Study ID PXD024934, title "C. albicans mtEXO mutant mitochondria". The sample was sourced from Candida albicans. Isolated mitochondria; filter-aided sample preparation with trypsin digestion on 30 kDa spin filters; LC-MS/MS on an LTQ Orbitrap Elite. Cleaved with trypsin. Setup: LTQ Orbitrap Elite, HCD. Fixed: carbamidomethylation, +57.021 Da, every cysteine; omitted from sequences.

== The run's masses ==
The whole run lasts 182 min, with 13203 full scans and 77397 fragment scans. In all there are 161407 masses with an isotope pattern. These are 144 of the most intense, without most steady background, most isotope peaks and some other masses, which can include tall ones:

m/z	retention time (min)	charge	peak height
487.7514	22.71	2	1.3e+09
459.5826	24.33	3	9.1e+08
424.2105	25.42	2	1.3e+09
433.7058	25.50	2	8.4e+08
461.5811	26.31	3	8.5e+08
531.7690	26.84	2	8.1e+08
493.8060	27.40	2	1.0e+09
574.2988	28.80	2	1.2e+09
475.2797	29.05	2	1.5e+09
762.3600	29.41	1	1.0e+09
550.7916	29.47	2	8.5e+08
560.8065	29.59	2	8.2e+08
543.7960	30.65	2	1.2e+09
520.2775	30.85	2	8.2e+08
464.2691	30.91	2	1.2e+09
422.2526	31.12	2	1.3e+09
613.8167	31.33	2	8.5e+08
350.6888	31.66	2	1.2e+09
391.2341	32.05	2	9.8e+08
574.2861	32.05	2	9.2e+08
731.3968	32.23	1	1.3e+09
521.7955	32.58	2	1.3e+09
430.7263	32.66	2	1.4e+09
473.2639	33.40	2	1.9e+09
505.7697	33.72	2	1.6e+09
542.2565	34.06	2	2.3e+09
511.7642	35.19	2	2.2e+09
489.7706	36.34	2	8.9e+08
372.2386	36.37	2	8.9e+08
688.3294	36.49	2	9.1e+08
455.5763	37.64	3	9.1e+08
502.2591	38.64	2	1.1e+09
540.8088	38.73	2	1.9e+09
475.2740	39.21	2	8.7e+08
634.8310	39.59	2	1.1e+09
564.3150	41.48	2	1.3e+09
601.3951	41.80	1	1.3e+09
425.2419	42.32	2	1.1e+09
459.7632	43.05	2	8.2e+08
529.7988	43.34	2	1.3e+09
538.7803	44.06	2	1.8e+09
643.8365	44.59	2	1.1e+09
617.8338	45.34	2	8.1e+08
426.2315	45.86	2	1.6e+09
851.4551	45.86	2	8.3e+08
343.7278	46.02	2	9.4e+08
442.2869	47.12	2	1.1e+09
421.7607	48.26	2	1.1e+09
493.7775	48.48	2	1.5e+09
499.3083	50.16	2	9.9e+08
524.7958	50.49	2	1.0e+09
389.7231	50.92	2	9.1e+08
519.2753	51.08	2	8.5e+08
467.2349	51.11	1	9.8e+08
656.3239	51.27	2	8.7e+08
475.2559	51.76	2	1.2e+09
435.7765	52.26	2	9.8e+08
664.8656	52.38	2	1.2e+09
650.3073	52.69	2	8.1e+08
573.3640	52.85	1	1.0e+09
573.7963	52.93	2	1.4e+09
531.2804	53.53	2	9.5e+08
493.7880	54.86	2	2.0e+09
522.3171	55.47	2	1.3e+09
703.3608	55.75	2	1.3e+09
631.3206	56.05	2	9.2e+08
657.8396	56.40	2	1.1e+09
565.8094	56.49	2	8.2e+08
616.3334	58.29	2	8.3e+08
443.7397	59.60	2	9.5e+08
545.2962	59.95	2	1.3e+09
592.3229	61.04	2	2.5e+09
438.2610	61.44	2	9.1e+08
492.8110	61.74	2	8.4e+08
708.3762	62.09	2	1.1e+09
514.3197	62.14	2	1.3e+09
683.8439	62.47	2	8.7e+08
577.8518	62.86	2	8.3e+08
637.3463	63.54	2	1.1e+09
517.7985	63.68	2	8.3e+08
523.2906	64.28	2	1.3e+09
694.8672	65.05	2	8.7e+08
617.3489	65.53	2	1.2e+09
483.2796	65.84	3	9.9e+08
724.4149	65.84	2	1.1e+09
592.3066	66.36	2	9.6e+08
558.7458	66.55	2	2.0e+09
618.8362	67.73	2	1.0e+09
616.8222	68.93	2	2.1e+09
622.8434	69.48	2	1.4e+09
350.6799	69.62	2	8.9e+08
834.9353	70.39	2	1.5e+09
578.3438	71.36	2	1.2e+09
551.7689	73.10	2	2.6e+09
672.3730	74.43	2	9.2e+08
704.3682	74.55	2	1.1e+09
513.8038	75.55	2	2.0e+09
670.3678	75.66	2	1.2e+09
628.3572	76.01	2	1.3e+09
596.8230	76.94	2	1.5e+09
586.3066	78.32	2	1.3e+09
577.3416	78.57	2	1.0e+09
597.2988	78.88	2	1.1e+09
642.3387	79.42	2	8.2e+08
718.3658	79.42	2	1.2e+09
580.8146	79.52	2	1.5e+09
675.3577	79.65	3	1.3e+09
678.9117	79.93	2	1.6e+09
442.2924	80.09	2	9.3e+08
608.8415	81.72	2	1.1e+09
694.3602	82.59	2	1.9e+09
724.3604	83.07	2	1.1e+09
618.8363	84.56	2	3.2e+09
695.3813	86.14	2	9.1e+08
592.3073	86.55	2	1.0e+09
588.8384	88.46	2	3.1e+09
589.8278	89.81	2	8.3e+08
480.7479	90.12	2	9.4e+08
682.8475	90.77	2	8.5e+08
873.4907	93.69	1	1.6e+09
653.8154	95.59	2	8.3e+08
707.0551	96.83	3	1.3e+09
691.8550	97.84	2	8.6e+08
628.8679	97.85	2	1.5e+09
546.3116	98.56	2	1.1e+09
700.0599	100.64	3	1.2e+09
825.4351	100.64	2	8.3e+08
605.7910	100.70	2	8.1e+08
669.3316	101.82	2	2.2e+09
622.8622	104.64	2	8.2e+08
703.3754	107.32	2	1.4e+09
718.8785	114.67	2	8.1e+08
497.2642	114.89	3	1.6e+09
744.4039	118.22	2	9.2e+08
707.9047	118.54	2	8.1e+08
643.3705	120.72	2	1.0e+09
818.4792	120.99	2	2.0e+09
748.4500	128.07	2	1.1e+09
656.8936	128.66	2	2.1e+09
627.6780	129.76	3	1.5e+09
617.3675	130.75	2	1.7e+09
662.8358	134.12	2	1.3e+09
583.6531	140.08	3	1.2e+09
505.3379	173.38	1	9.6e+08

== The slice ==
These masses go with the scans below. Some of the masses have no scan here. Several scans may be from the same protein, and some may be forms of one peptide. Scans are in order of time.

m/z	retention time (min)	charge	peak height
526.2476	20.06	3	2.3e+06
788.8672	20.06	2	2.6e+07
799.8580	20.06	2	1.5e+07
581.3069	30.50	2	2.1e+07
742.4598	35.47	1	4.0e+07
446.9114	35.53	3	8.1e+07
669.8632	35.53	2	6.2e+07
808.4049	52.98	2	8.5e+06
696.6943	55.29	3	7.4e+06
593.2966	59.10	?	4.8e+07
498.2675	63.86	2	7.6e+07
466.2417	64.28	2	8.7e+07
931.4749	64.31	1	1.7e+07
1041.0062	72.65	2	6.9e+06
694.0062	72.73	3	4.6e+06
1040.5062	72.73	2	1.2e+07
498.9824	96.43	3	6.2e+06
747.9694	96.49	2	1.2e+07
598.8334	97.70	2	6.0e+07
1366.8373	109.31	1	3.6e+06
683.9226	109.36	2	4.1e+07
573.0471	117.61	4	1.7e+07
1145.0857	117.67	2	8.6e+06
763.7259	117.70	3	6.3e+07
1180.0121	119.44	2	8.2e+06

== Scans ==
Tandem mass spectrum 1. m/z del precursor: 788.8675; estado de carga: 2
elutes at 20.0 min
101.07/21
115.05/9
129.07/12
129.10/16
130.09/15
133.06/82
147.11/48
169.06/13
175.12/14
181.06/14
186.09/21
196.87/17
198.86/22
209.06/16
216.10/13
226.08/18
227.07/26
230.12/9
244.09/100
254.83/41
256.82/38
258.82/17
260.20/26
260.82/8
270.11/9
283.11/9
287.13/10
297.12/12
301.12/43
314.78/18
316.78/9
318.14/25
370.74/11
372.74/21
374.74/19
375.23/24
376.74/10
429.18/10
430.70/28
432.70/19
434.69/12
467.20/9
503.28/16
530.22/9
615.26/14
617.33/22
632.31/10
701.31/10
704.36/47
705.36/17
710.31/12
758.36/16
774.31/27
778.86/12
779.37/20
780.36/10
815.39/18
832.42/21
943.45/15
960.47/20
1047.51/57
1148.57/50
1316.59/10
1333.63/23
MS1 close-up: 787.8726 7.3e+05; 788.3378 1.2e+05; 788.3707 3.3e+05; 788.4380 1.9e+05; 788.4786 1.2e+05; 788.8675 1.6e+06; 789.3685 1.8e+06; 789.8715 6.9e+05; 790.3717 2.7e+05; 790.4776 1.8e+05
What it could be:
1. DQGQTSQQSNQDLK [99%]
From: Cell division control protein 10 (CDC10, P39827)
Fragment matches: 101.07 (imm Q); 129.10 (y1-H2O); 130.09 (y1-NH3); 147.11 (y1); 186.09 (QG internal); 216.10 (a2); 226.08 (b2-H2O); 227.07 (b2-NH3); 230.12 (QT internal); 244.09 (b2); 260.20 (y2); 283.11 (b3-H2O); 287.13 (GQT internal); 301.12 (b3); 375.23 (y3); 429.18 (b4); 503.28 (y4); 530.22 (b5); 617.33 (y5); 704.36 (y6); 780.36 (p-NH3^2); 815.39 (y7-NH3); 832.42 (y7); 943.45 (y8-NH3); 1047.51 (y9); 1148.57 (y10)

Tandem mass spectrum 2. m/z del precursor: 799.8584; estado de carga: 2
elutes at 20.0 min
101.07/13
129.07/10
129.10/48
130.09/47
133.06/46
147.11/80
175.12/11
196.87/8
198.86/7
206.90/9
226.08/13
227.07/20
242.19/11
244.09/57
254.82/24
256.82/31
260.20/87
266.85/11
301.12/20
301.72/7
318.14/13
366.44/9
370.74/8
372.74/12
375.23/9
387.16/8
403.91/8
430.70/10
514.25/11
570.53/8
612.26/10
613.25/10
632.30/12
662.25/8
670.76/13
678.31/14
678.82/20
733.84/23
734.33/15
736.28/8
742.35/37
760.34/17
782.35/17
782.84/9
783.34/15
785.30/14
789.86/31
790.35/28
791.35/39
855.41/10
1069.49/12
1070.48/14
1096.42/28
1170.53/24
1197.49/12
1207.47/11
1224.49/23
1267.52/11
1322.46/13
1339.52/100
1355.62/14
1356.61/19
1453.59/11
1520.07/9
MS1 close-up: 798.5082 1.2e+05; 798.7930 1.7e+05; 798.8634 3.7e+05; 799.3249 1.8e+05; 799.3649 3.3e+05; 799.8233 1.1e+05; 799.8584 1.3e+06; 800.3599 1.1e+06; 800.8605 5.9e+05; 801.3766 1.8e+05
What it could be: unidentified

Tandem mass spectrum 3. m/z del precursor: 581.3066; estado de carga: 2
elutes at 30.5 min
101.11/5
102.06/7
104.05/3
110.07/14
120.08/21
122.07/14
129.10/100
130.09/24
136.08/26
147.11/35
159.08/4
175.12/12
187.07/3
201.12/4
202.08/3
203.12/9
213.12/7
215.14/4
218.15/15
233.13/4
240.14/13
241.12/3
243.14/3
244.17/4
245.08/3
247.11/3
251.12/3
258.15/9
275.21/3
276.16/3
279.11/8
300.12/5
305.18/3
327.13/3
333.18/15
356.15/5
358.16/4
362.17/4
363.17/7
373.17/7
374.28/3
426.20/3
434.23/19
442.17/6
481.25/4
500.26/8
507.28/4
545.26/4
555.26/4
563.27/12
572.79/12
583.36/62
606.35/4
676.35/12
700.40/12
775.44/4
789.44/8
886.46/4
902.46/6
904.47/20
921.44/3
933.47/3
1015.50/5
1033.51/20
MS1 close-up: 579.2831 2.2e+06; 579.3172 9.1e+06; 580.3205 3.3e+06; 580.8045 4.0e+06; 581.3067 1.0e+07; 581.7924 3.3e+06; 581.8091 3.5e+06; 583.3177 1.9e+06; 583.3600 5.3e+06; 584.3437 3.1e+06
What it could be:
1. KEDILETGEK [99%]
From: Asr3p (ASR3, A0A1D8PH00)
Fragment matches: 101.11 (a1); 102.06 (imm E); 129.10 (y1-H2O); 130.09 (y1-NH3); 147.11 (y1); 240.14 (b2-H2O); 241.12 (b2-NH3); 258.15 (b2); 276.16 (y2); 333.18 (y3); 356.15 (b3-NH3); 358.16 (EDI internal); 373.17 (b3); 434.23 (y4); 545.26 (y5-H2O); 563.27 (y5); 572.79 (p-NH3^2); 676.35 (y6); 789.44 (y7); 886.46 (b8); 904.47 (y8); 1015.50 (b9); 1033.51 (y9)

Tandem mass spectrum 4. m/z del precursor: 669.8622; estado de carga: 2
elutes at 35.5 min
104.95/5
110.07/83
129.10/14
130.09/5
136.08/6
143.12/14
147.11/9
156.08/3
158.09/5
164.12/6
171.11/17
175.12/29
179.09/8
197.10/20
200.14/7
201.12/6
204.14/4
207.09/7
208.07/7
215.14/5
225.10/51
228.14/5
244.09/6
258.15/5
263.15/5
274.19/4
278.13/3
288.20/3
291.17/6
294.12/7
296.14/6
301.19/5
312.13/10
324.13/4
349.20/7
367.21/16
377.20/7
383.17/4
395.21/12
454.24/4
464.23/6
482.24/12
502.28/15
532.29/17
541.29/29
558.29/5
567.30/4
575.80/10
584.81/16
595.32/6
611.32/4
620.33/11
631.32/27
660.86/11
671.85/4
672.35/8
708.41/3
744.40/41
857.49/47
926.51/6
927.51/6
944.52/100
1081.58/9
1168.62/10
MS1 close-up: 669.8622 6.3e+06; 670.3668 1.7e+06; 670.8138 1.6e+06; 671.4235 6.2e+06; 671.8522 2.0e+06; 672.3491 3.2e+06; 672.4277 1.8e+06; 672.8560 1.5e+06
What it could be:
1. VASHSLLENNVR [99%]
From: Cell division control protein 10 (CDC10, P39827)
Fragment matches: 110.07 (imm H); 143.12 (a2); 158.09 (y1-NH3); 171.11 (b2); 175.12 (y1); 197.10 (SH-CO internal); 201.12 (SL internal); 207.09 (SH-H2O internal); 225.10 (SH internal); 244.09 (EN internal); 258.15 (b3); 274.19 (y2); 278.13 (ASH-H2O internal); 294.12 (SHS-H2O internal); 296.14 (ASH internal); 312.13 (SHS internal); 367.21 (a4); 377.20 (b4-H2O); 383.17 (ASHS internal); 395.21 (b4); 454.24 (a5); 464.23 (b5-H2O); 482.24 (b5); 502.28 (y4); 532.29 (y9-H2O^2); 541.29 (y9^2); 575.80 (y10-H2O^2); 584.81 (y10^2); 595.32 (b6); 611.32 (y11-H2O^2); 620.33 (y11^2); 631.32 (y5); 660.86 (p-H2O^2); 708.41 (b7); 744.40 (y6); 857.49 (y7); 926.51 (y8-H2O); 944.52 (y8); 1081.58 (y9); 1168.62 (y10)

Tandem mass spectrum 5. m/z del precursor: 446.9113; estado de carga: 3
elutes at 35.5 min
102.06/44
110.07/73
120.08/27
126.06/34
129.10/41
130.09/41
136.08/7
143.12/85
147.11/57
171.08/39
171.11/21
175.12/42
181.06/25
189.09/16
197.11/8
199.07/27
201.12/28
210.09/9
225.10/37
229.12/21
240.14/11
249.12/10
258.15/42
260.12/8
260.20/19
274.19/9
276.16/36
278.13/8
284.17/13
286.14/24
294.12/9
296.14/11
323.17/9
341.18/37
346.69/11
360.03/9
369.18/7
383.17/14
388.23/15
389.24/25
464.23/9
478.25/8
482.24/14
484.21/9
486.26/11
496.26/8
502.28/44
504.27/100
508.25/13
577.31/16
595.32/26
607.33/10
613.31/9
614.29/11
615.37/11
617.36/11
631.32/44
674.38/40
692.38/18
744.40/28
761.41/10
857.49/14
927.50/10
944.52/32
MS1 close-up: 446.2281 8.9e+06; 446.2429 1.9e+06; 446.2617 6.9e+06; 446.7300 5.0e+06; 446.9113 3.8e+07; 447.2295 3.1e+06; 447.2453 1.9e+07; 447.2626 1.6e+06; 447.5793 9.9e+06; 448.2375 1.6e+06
Same neutral mass as scan 4, in a different charge state and at about the same time. Shared peaks include scan 4's b6, y1, y2, y4, y5, y6, y7 and y8.
What it could be:
1. VASHSLLENNVR [99%]
From: Cell division control protein 10 (CDC10, P39827)
Fragment matches: 102.06 (imm E); 110.07 (imm H); 143.12 (a2); 171.11 (b2); 175.12 (y1); 240.14 (b3-H2O); 258.15 (b3); 274.19 (y2); 278.13 (ASH-H2O internal); 296.14 (ASH internal); 383.17 (ASHS internal); 388.23 (y3); 464.23 (b5-H2O); 482.24 (b5); 502.28 (y4); 577.31 (b6-H2O); 595.32 (b6); 613.31 (y5-H2O); 614.29 (y5-NH3); 631.32 (y5); 744.40 (y6); 857.49 (y7); 927.50 (y8-NH3); 944.52 (y8)
Probably mixed in: ESGIDLEK/2 at m/z 445.73, with 147.11 (y1); 276.16 (y2); 389.24 (y3); 504.27 (y4); 617.36 (y5); 674.38 (y6); 761.41 (y7)

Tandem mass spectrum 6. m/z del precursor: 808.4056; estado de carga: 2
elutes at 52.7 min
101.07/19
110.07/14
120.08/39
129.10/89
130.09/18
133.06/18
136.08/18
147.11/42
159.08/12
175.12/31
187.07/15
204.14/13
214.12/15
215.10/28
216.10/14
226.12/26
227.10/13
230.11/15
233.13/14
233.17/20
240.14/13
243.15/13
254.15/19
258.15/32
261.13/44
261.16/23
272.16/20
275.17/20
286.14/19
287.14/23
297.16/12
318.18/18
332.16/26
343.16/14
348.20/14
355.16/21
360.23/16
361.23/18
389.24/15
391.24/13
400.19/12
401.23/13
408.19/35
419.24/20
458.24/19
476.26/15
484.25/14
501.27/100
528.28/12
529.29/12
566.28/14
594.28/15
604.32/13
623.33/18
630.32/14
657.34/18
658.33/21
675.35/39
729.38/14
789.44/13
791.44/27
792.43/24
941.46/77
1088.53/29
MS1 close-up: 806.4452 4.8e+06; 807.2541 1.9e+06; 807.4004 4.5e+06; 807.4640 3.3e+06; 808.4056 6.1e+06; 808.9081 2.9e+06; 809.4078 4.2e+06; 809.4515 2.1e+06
What it could be:
1. VDANKFPDVEPEQK [99%]
From: Asr3p (ASR3, A0A1D8PH00)
Fragment matches: 101.07 (imm Q); 120.08 (imm F); 129.10 (y1-H2O); 130.09 (y1-NH3); 147.11 (y1); 215.10 (b2); 258.15 (a3); 275.17 (y2); 286.14 (b3); 355.16 (PEQ internal); 400.19 (b4); 501.27 (y4); 528.28 (b5); 630.32 (y5); 657.34 (b6-H2O); 675.35 (b6); 729.38 (y6); 941.46 (y8); 1088.53 (y9)

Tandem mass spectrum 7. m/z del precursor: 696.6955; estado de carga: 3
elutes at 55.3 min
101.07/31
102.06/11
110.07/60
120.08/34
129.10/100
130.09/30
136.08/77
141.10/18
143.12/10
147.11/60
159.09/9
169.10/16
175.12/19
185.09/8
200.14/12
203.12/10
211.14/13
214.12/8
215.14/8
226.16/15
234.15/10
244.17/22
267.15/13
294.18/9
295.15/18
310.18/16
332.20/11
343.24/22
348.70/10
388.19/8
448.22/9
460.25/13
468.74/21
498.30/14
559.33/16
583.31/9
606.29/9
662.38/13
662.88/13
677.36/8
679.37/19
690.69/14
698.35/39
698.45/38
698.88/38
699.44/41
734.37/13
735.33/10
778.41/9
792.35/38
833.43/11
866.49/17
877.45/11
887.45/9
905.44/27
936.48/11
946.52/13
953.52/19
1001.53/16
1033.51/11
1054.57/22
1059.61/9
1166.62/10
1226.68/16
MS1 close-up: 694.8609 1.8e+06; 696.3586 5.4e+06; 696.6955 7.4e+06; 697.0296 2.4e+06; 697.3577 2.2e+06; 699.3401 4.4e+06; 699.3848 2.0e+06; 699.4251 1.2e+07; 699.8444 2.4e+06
What it could be: no confident match

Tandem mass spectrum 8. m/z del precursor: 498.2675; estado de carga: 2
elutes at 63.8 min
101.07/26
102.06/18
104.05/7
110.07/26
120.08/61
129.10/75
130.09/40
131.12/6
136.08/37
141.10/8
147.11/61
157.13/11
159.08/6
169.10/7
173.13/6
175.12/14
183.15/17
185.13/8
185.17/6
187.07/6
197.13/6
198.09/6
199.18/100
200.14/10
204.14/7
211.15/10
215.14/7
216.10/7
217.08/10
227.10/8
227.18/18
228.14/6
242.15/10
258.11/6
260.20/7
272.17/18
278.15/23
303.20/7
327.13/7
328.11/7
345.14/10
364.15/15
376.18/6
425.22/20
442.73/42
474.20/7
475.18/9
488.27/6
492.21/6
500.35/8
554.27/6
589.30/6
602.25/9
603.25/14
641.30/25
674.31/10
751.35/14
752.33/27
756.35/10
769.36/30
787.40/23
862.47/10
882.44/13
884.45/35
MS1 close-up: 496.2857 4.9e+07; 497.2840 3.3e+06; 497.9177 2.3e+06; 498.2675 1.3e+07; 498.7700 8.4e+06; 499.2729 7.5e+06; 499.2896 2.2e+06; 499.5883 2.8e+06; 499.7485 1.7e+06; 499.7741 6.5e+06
What it could be:
1. LLQSEFMK [99%]
From: Cell division control protein 10 (CDC10, P39827)
Fragment matches: 101.07 (imm Q); 102.06 (imm E); 104.05 (imm M); 120.08 (imm F); 129.10 (y1-H2O); 130.09 (y1-NH3); 147.11 (y1); 198.09 (QS-H2O internal); 199.18 (a2); 216.10 (QS internal); 217.08 (SE internal); 227.18 (b2); 242.15 (LQ internal); 278.15 (y2); 327.13 (QSE-H2O internal); 345.14 (QSE internal); 364.15 (SEF internal); 376.18 (y6-H2O^2); 425.22 (y3); 492.21 (QSEF internal); 554.27 (y4); 641.30 (y5); 751.35 (y6-H2O); 752.33 (y6-NH3); 769.36 (y6); 882.44 (y7)

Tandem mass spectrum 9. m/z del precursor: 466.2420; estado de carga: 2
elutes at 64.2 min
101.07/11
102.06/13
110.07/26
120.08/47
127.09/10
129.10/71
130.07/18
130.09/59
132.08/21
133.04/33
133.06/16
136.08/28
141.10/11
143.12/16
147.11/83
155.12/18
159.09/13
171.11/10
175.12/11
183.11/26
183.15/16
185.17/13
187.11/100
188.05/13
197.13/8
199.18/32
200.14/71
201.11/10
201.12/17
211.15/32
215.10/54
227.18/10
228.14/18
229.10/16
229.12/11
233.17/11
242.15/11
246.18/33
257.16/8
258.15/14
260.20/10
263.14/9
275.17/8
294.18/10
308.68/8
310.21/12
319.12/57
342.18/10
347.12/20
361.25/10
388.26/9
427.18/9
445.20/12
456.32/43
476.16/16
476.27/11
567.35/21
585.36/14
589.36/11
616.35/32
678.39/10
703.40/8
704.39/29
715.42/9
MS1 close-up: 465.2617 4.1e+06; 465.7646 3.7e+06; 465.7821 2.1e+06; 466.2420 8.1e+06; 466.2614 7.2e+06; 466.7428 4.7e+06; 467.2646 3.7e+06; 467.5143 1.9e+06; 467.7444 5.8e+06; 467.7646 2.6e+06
What it could be:
1. CWEPLVK [98%]
From: Cell division control protein 10 (CDC10, P39827)
Fragment matches: 102.06 (imm E); 129.10 (y1-H2O); 130.09 (y1-NH3); 133.04 (a1); 147.11 (y1); 159.09 (imm W); 246.18 (y2); 310.21 (PLV internal); 319.12 (a2); 347.12 (b2); 456.32 (y4); 476.16 (b3); 567.35 (y5-H2O); 585.36 (y5)
Probably mixed in: NLDLDTIK/2 at m/z 466.26, with 228.14 (b2); 260.20 (y2); 361.25 (y3); 476.27 (y4); 589.36 (y5); 704.39 (y6)

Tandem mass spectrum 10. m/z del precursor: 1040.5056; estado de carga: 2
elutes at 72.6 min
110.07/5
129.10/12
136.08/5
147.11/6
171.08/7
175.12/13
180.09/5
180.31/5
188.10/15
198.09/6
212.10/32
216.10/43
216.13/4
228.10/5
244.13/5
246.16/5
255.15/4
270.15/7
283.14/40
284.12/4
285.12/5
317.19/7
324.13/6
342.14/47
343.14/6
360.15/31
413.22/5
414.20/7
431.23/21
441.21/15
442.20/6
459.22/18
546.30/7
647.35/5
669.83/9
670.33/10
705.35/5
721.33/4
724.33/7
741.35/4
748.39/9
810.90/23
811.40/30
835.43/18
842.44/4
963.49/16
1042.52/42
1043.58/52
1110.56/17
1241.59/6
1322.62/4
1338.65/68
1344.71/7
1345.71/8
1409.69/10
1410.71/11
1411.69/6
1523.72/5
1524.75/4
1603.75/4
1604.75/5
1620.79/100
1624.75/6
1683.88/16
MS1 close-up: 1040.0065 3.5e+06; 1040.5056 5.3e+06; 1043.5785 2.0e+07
What it could be:
1. NTSGVPNAPMFQSTTGTAAAR via the M+1 peak [99%]
From: Cell division control protein 10 (CDC10, P39827)
Fragment matches: 175.12 (y1); 188.10 (a2); 198.09 (b2-H2O); 212.10 (PN internal); 216.10 (b2); 244.13 (SGV internal); 246.16 (y2); 283.14 (PNA internal); 285.12 (b3-H2O); 317.19 (y3); 342.14 (b4-H2O); 360.15 (b4); 431.23 (a5); 441.21 (b5-H2O); 442.20 (b5-NH3); 459.22 (b5); 546.30 (y6); 647.35 (y7); 669.83 (y13^2); 670.33 (y13^2 isotope); 705.35 (y14^2); 724.33 (b8-NH3); 741.35 (b8); 748.39 (y8); 810.90 (y16^2); 811.40 (y16^2 isotope); 835.43 (y9); 963.49 (y10); 1110.56 (y11); 1241.59 (y12); 1338.65 (y13); 1409.69 (y14); 1410.71 (y14 isotope); 1523.72 (y15); 1603.75 (y16-NH3); 1604.75 (y16-NH3 isotope); 1620.79 (y16)

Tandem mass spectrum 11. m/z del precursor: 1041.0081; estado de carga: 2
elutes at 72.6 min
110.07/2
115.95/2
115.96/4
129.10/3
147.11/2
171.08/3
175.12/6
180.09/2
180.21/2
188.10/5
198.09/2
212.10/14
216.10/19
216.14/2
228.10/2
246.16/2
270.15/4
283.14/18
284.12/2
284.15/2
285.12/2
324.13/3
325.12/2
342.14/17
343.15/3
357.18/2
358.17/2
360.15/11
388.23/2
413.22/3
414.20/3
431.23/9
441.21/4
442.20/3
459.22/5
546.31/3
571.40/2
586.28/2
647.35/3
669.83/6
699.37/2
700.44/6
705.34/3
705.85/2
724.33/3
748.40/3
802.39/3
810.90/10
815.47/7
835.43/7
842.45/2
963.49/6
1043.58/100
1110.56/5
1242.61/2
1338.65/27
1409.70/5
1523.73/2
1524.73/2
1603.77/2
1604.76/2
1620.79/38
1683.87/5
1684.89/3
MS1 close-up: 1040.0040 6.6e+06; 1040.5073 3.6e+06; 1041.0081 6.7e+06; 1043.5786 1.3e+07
What it could be:
1. NTSGVPNAPMFQSTTGTAAAR via the M+2 peak [99%]
From: Cell division control protein 10 (CDC10, P39827)
Fragment matches: 175.12 (y1); 188.10 (a2); 198.09 (b2-H2O); 212.10 (PN internal); 216.10 (b2); 246.16 (y2); 283.14 (PNA internal); 285.12 (b3-H2O); 342.14 (b4-H2O); 360.15 (b4); 388.23 (y4); 431.23 (a5); 441.21 (b5-H2O); 442.20 (b5-NH3); 459.22 (b5); 546.31 (y6); 647.35 (y7); 669.83 (y13^2); 724.33 (b8-NH3); 748.40 (y8); 802.39 (y16-NH3^2); 810.90 (y16^2); 835.43 (y9); 963.49 (y10); 1110.56 (y11); 1338.65 (y13); 1409.70 (y14); 1523.73 (y15); 1524.73 (y15 isotope); 1603.77 (y16-NH3); 1604.76 (y16-NH3 isotope); 1620.79 (y16)

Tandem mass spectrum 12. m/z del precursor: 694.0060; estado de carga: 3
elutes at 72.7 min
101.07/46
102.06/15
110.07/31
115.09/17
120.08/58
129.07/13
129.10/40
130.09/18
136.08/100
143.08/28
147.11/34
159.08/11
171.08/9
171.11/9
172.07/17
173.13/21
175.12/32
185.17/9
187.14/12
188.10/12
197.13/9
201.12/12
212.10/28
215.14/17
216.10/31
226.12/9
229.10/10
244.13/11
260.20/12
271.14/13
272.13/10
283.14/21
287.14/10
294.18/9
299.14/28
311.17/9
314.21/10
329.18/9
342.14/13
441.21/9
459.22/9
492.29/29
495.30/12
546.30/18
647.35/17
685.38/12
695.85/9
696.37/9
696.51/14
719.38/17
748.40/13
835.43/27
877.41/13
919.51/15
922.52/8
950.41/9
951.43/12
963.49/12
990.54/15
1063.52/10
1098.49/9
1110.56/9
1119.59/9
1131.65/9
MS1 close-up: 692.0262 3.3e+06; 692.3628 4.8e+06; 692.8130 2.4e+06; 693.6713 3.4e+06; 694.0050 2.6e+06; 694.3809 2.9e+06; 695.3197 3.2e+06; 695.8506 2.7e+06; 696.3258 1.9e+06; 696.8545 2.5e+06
What it could be:
1. NTSGVPNAPMFQSTTGTAAAR via the M+1 peak [90%]
From: Cell division control protein 10 (CDC10, P39827)
Fragment matches: 101.07 (imm Q); 120.08 (imm F); 175.12 (y1); 188.10 (a2); 216.10 (b2); 226.12 (SGV-H2O internal); 244.13 (SGV internal); 283.14 (PNA internal); 311.17 (VPN internal); 342.14 (b4-H2O); 441.21 (b5-H2O); 459.22 (b5); 546.30 (y6); 647.35 (y7); 748.40 (y8); 835.43 (y9); 963.49 (y10); 1110.56 (y11)

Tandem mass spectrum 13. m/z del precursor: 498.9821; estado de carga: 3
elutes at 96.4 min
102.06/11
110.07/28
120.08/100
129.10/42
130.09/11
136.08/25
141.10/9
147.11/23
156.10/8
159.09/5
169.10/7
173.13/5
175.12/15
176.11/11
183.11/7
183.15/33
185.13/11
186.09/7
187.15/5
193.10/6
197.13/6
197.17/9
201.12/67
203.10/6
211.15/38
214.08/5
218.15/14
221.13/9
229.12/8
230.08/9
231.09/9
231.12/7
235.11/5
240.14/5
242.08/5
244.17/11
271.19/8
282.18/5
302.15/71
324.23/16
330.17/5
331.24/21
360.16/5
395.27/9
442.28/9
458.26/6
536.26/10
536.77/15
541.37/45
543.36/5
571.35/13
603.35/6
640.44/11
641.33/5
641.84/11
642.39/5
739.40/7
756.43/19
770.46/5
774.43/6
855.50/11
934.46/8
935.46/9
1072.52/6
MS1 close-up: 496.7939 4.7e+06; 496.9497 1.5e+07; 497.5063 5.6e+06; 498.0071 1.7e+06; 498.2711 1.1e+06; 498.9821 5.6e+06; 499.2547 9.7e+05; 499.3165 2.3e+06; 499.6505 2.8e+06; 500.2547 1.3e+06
What it could be:
1. KLSEIANVVPIIAK [99%]
From: Cell division control protein 10 (CDC10, P39827)
Fragment matches: 102.06 (imm E); 129.10 (y1-H2O); 130.09 (y1-NH3); 147.11 (y1); 201.12 (y2-NH3); 218.15 (y2); 271.19 (y5^2); 324.23 (PII internal); 330.17 (LSE internal); 331.24 (y3); 395.27 (PIIA internal); 458.26 (b4); 541.37 (y5); 571.35 (b5); 640.44 (y6); 642.39 (b6); 739.40 (b7-NH3); 756.43 (b7); 855.50 (b8)

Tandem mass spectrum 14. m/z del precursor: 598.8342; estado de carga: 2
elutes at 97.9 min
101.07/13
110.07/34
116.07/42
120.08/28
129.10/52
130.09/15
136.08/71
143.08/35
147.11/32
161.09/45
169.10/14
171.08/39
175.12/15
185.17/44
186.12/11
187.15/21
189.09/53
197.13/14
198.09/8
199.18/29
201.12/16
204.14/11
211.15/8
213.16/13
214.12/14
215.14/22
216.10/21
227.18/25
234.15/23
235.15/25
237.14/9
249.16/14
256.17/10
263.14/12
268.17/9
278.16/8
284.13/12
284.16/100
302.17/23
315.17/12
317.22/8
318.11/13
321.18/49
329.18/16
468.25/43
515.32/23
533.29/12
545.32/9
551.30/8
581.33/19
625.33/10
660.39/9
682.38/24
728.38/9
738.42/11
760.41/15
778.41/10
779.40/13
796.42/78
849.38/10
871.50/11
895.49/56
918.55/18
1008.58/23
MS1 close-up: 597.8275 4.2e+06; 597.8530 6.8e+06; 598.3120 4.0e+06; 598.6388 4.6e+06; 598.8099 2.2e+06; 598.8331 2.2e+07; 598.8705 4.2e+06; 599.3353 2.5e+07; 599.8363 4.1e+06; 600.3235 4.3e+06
What it could be:
1. STLVNTLFSSK [99%]
From: Cell division control protein 10 (CDC10, P39827)
Fragment matches: 120.08 (imm F); 129.10 (y1-H2O); 130.09 (y1-NH3); 147.11 (y1); 161.09 (a2); 171.08 (b2-H2O); 185.17 (LV-CO internal); 186.12 (VN-CO internal); 187.15 (TL-CO internal); 189.09 (b2); 197.13 (TL-H2O internal); 198.09 (NT-H2O internal); 213.16 (LV internal); 214.12 (VN internal); 215.14 (TL internal); 216.10 (NT internal); 234.15 (y2); 284.16 (b3-H2O); 302.17 (b3); 315.17 (VNT internal); 321.18 (y3); 329.18 (NTL internal); 468.25 (y4); 581.33 (y5); 682.38 (y6); 778.41 (y7-H2O); 779.40 (y7-NH3); 796.42 (y7); 895.49 (y8); 1008.58 (y9)

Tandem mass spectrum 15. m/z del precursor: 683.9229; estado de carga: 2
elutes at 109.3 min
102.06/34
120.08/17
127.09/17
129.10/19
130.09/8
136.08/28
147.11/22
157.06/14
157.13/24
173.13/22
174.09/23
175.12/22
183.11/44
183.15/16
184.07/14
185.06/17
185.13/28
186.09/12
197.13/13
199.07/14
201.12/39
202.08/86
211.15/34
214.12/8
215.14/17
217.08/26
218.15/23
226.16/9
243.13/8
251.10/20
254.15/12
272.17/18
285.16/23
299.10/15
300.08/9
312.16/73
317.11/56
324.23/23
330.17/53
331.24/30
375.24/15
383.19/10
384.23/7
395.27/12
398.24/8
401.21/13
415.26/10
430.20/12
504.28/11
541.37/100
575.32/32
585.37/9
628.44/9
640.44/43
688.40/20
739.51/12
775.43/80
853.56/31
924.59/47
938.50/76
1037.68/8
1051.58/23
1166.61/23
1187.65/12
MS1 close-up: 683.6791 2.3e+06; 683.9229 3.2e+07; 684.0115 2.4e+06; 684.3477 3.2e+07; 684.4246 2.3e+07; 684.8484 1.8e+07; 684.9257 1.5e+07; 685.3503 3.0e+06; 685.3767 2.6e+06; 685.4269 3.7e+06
Relative to scan 13, the neutral mass is about 128.09 Da lighter. Shared peaks include that scan's y1, y2, y3, y5 and y6. Moved by the same mass: scan 13's b4 to 330.17 (b3 here).
What it could be:
1. LSEIANVVPIIAK [99%]
From: Cell division control protein 10 (CDC10, P39827)
Fragment matches: 102.06 (imm E); 129.10 (y1-H2O); 130.09 (y1-NH3); 147.11 (y1); 173.13 (a2); 183.11 (b2-H2O); 201.12 (b2); 218.15 (y2); 285.16 (ANV internal); 312.16 (b3-H2O); 324.23 (PII internal); 330.17 (b3); 331.24 (y3); 395.27 (PIIA internal); 398.24 (IANV internal); 401.21 (SEIA internal); 541.37 (y5); 640.44 (y6); 739.51 (y7); 853.56 (y8); 924.59 (y9); 1037.68 (y10)
Probably mixed in: NSDLYSLAESIR/2 at m/z 684.35, with 175.12 (y1); 202.08 (b2); 317.11 (b3); 375.24 (y3); 430.20 (b4); 504.28 (y4); 575.32 (y5); 688.40 (y6); 775.43 (y7); 938.50 (y8); 1051.58 (y9); 1166.61 (y10)

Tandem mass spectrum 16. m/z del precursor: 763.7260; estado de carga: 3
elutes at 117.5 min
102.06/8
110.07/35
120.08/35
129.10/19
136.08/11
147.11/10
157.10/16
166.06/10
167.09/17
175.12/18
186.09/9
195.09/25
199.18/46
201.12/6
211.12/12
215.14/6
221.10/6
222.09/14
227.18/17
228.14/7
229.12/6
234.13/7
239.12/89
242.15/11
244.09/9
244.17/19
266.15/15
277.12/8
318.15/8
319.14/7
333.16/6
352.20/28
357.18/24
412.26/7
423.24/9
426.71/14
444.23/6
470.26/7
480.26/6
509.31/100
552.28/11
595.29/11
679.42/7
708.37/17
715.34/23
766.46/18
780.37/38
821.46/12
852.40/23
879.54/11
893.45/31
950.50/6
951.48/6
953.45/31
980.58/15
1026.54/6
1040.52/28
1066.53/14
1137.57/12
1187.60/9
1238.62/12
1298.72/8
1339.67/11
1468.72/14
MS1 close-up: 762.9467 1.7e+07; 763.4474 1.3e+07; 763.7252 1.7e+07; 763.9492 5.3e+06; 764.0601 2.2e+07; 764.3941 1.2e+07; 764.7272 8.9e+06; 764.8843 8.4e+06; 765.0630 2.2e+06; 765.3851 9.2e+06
What it could be:
1. THLQDLIETTALTHYETFR [99%]
From: Cell division control protein 10 (CDC10, P39827)
Fragment matches: 102.06 (imm E); 110.07 (imm H); 120.08 (imm F); 136.08 (imm Y); 175.12 (y1); 201.12 (DL-CO internal); 211.12 (a2); 215.14 (LT internal); 221.10 (b2-H2O); 229.12 (DL internal); 239.12 (b2); 242.15 (LQ internal); 244.09 (QD internal); 352.20 (b3); 357.18 (LQD internal); 423.24 (y3); 426.71 (y6^2); 470.26 (LQDL internal); 480.26 (b4); 552.28 (y4); 595.29 (b5); 708.37 (b6); 715.34 (y5); 821.46 (b7); 852.40 (y6); 950.50 (b8); 953.45 (y7); 1066.53 (y8); 1137.57 (y9); 1238.62 (y10); 1339.67 (y11); 1468.72 (y12)
Probably mixed in: LIGNFTLSGIPPAPK/2 at m/z 762.95, with 147.11 (y1); 227.18 (b2); 244.17 (y2); 412.26 (y4); 509.31 (y5); 679.42 (y7); 766.46 (y8); 879.54 (y9); 980.58 (y10); 1298.72 (y13)

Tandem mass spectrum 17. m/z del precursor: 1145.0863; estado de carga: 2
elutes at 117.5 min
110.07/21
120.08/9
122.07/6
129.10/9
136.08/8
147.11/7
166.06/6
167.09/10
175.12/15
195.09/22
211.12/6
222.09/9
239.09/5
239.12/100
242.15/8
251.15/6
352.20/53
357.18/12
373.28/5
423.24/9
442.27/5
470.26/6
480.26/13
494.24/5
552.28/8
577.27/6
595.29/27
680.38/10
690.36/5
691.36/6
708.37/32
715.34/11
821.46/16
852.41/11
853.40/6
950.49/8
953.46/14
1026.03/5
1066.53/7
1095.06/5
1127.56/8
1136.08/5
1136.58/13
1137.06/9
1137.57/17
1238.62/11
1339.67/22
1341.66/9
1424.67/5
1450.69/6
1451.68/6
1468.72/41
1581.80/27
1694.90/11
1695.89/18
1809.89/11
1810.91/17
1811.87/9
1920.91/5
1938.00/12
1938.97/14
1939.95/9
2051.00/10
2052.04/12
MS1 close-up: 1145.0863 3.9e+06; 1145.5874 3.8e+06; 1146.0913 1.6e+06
The same neutral mass as scan 16, at another charge and at about the same time. Recurring here: that scan's y4, y5, y6, y7, y9, y10, y11 and y12.
What it could be:
1. THLQDLIETTALTHYETFR [99%]
From: Cell division control protein 10 (CDC10, P39827)
Fragment matches: 110.07 (imm H); 120.08 (imm F); 136.08 (imm Y); 175.12 (y1); 211.12 (a2); 239.12 (b2); 242.15 (LQ internal); 251.15 (HL internal); 352.20 (b3); 357.18 (LQD internal); 423.24 (y3); 470.26 (LQDL internal); 480.26 (b4); 494.24 (HLQD internal); 552.28 (y4); 577.27 (b5-H2O); 595.29 (b5); 680.38 (a6); 690.36 (b6-H2O); 708.37 (b6); 715.34 (y5); 821.46 (b7); 852.41 (y6); 950.49 (b8); 953.46 (y7); 1026.03 (y17^2); 1136.08 (p-H2O^2); 1136.58 (p-NH3^2); 1137.57 (y9); 1238.62 (y10); 1339.67 (y11); 1450.69 (y12-H2O); 1451.68 (y12-NH3); 1468.72 (y12); 1581.80 (y13)

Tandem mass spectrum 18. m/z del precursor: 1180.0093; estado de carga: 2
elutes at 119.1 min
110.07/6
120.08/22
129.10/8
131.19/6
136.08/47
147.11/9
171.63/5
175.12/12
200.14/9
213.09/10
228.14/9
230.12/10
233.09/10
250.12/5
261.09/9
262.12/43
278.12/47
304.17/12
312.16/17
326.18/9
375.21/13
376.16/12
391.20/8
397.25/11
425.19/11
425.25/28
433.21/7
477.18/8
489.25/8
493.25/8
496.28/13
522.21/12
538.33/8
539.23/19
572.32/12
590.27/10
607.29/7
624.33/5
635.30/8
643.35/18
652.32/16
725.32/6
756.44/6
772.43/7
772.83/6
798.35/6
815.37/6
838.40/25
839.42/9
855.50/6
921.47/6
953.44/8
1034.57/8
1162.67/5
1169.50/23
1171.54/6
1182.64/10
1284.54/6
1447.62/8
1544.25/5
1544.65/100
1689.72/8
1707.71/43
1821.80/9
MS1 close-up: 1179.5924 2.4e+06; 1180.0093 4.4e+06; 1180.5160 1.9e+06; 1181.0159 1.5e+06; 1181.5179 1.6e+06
What it could be:
1. YNFNIYPYDSEDLYEEER [99%]
From: Cell division control protein 10 (CDC10, P39827)
Fragment matches: 120.08 (imm F); 136.08 (imm Y); 175.12 (y1); 200.14 (NI-CO internal); 228.14 (NI internal); 250.12 (a2); 261.09 (b2-NH3); 262.12 (NF internal); 278.12 (b2); 304.17 (y2); 375.21 (FNI internal); 376.16 (NFN internal); 391.20 (NIY internal); 425.19 (b3); 433.21 (y3); 489.25 (NFNI internal); 522.21 (b4-NH3); 539.23 (b4); 635.30 (b5-NH3); 652.32 (b5); 725.32 (y5); 772.83 (y12^2); 798.35 (b6-NH3); 815.37 (b6); 838.40 (y6); 953.44 (y7); 1169.50 (y9); 1284.54 (y10); 1447.62 (y11); 1544.65 (y12); 1689.72 (y13-H2O); 1707.71 (y13)

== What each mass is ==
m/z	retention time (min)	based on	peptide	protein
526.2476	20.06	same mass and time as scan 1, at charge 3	DQGQTSQQSNQDLK	CDC10
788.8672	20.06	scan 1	DQGQTSQQSNQDLK	CDC10
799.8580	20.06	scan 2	no label	-
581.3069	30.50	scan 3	KEDILETGEK	ASR3
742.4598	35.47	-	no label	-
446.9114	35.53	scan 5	VASHSLLENNVR	CDC10
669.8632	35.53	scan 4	VASHSLLENNVR	CDC10
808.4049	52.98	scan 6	VDANKFPDVEPEQK	ASR3
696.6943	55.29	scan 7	no label	-
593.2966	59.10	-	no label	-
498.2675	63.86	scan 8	LLQSEFMK	CDC10
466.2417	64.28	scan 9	CWEPLVK	CDC10
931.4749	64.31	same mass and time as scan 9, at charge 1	CWEPLVK	CDC10
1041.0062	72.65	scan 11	NTSGVPNAPMFQSTTGTAAAR via the M+2 peak	CDC10
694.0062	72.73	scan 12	NTSGVPNAPMFQSTTGTAAAR via the M+1 peak	CDC10
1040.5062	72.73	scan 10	NTSGVPNAPMFQSTTGTAAAR via the M+1 peak	CDC10
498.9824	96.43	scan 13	KLSEIANVVPIIAK	CDC10
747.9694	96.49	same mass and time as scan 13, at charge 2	KLSEIANVVPIIAK	CDC10
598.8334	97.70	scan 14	STLVNTLFSSK	CDC10
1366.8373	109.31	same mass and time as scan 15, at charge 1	LSEIANVVPIIAK	CDC10
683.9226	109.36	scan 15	LSEIANVVPIIAK	CDC10
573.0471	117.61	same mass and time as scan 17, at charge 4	THLQDLIETTALTHYETFR	CDC10
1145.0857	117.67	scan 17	THLQDLIETTALTHYETFR	CDC10
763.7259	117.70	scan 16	THLQDLIETTALTHYETFR	CDC10
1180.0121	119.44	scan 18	YNFNIYPYDSEDLYEEER	CDC10

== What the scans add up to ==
- Scans 1, 4, 5, 8, 9, 10, 11, 12, 13, 14, 15, 16, 17 and 18: 10 peptides of Cell division control protein 10 (CDC10, P39827). These scans cover residues 51-61, 83-94, 114-120, 171-184, 199-224, 282-300 and 323-357 of its 357 residues.
- Scans 3 and 6: 2 peptides of Asr3p (ASR3, A0A1D8PH00). These scans cover residues 7-16 and 51-64 of its 114 residues.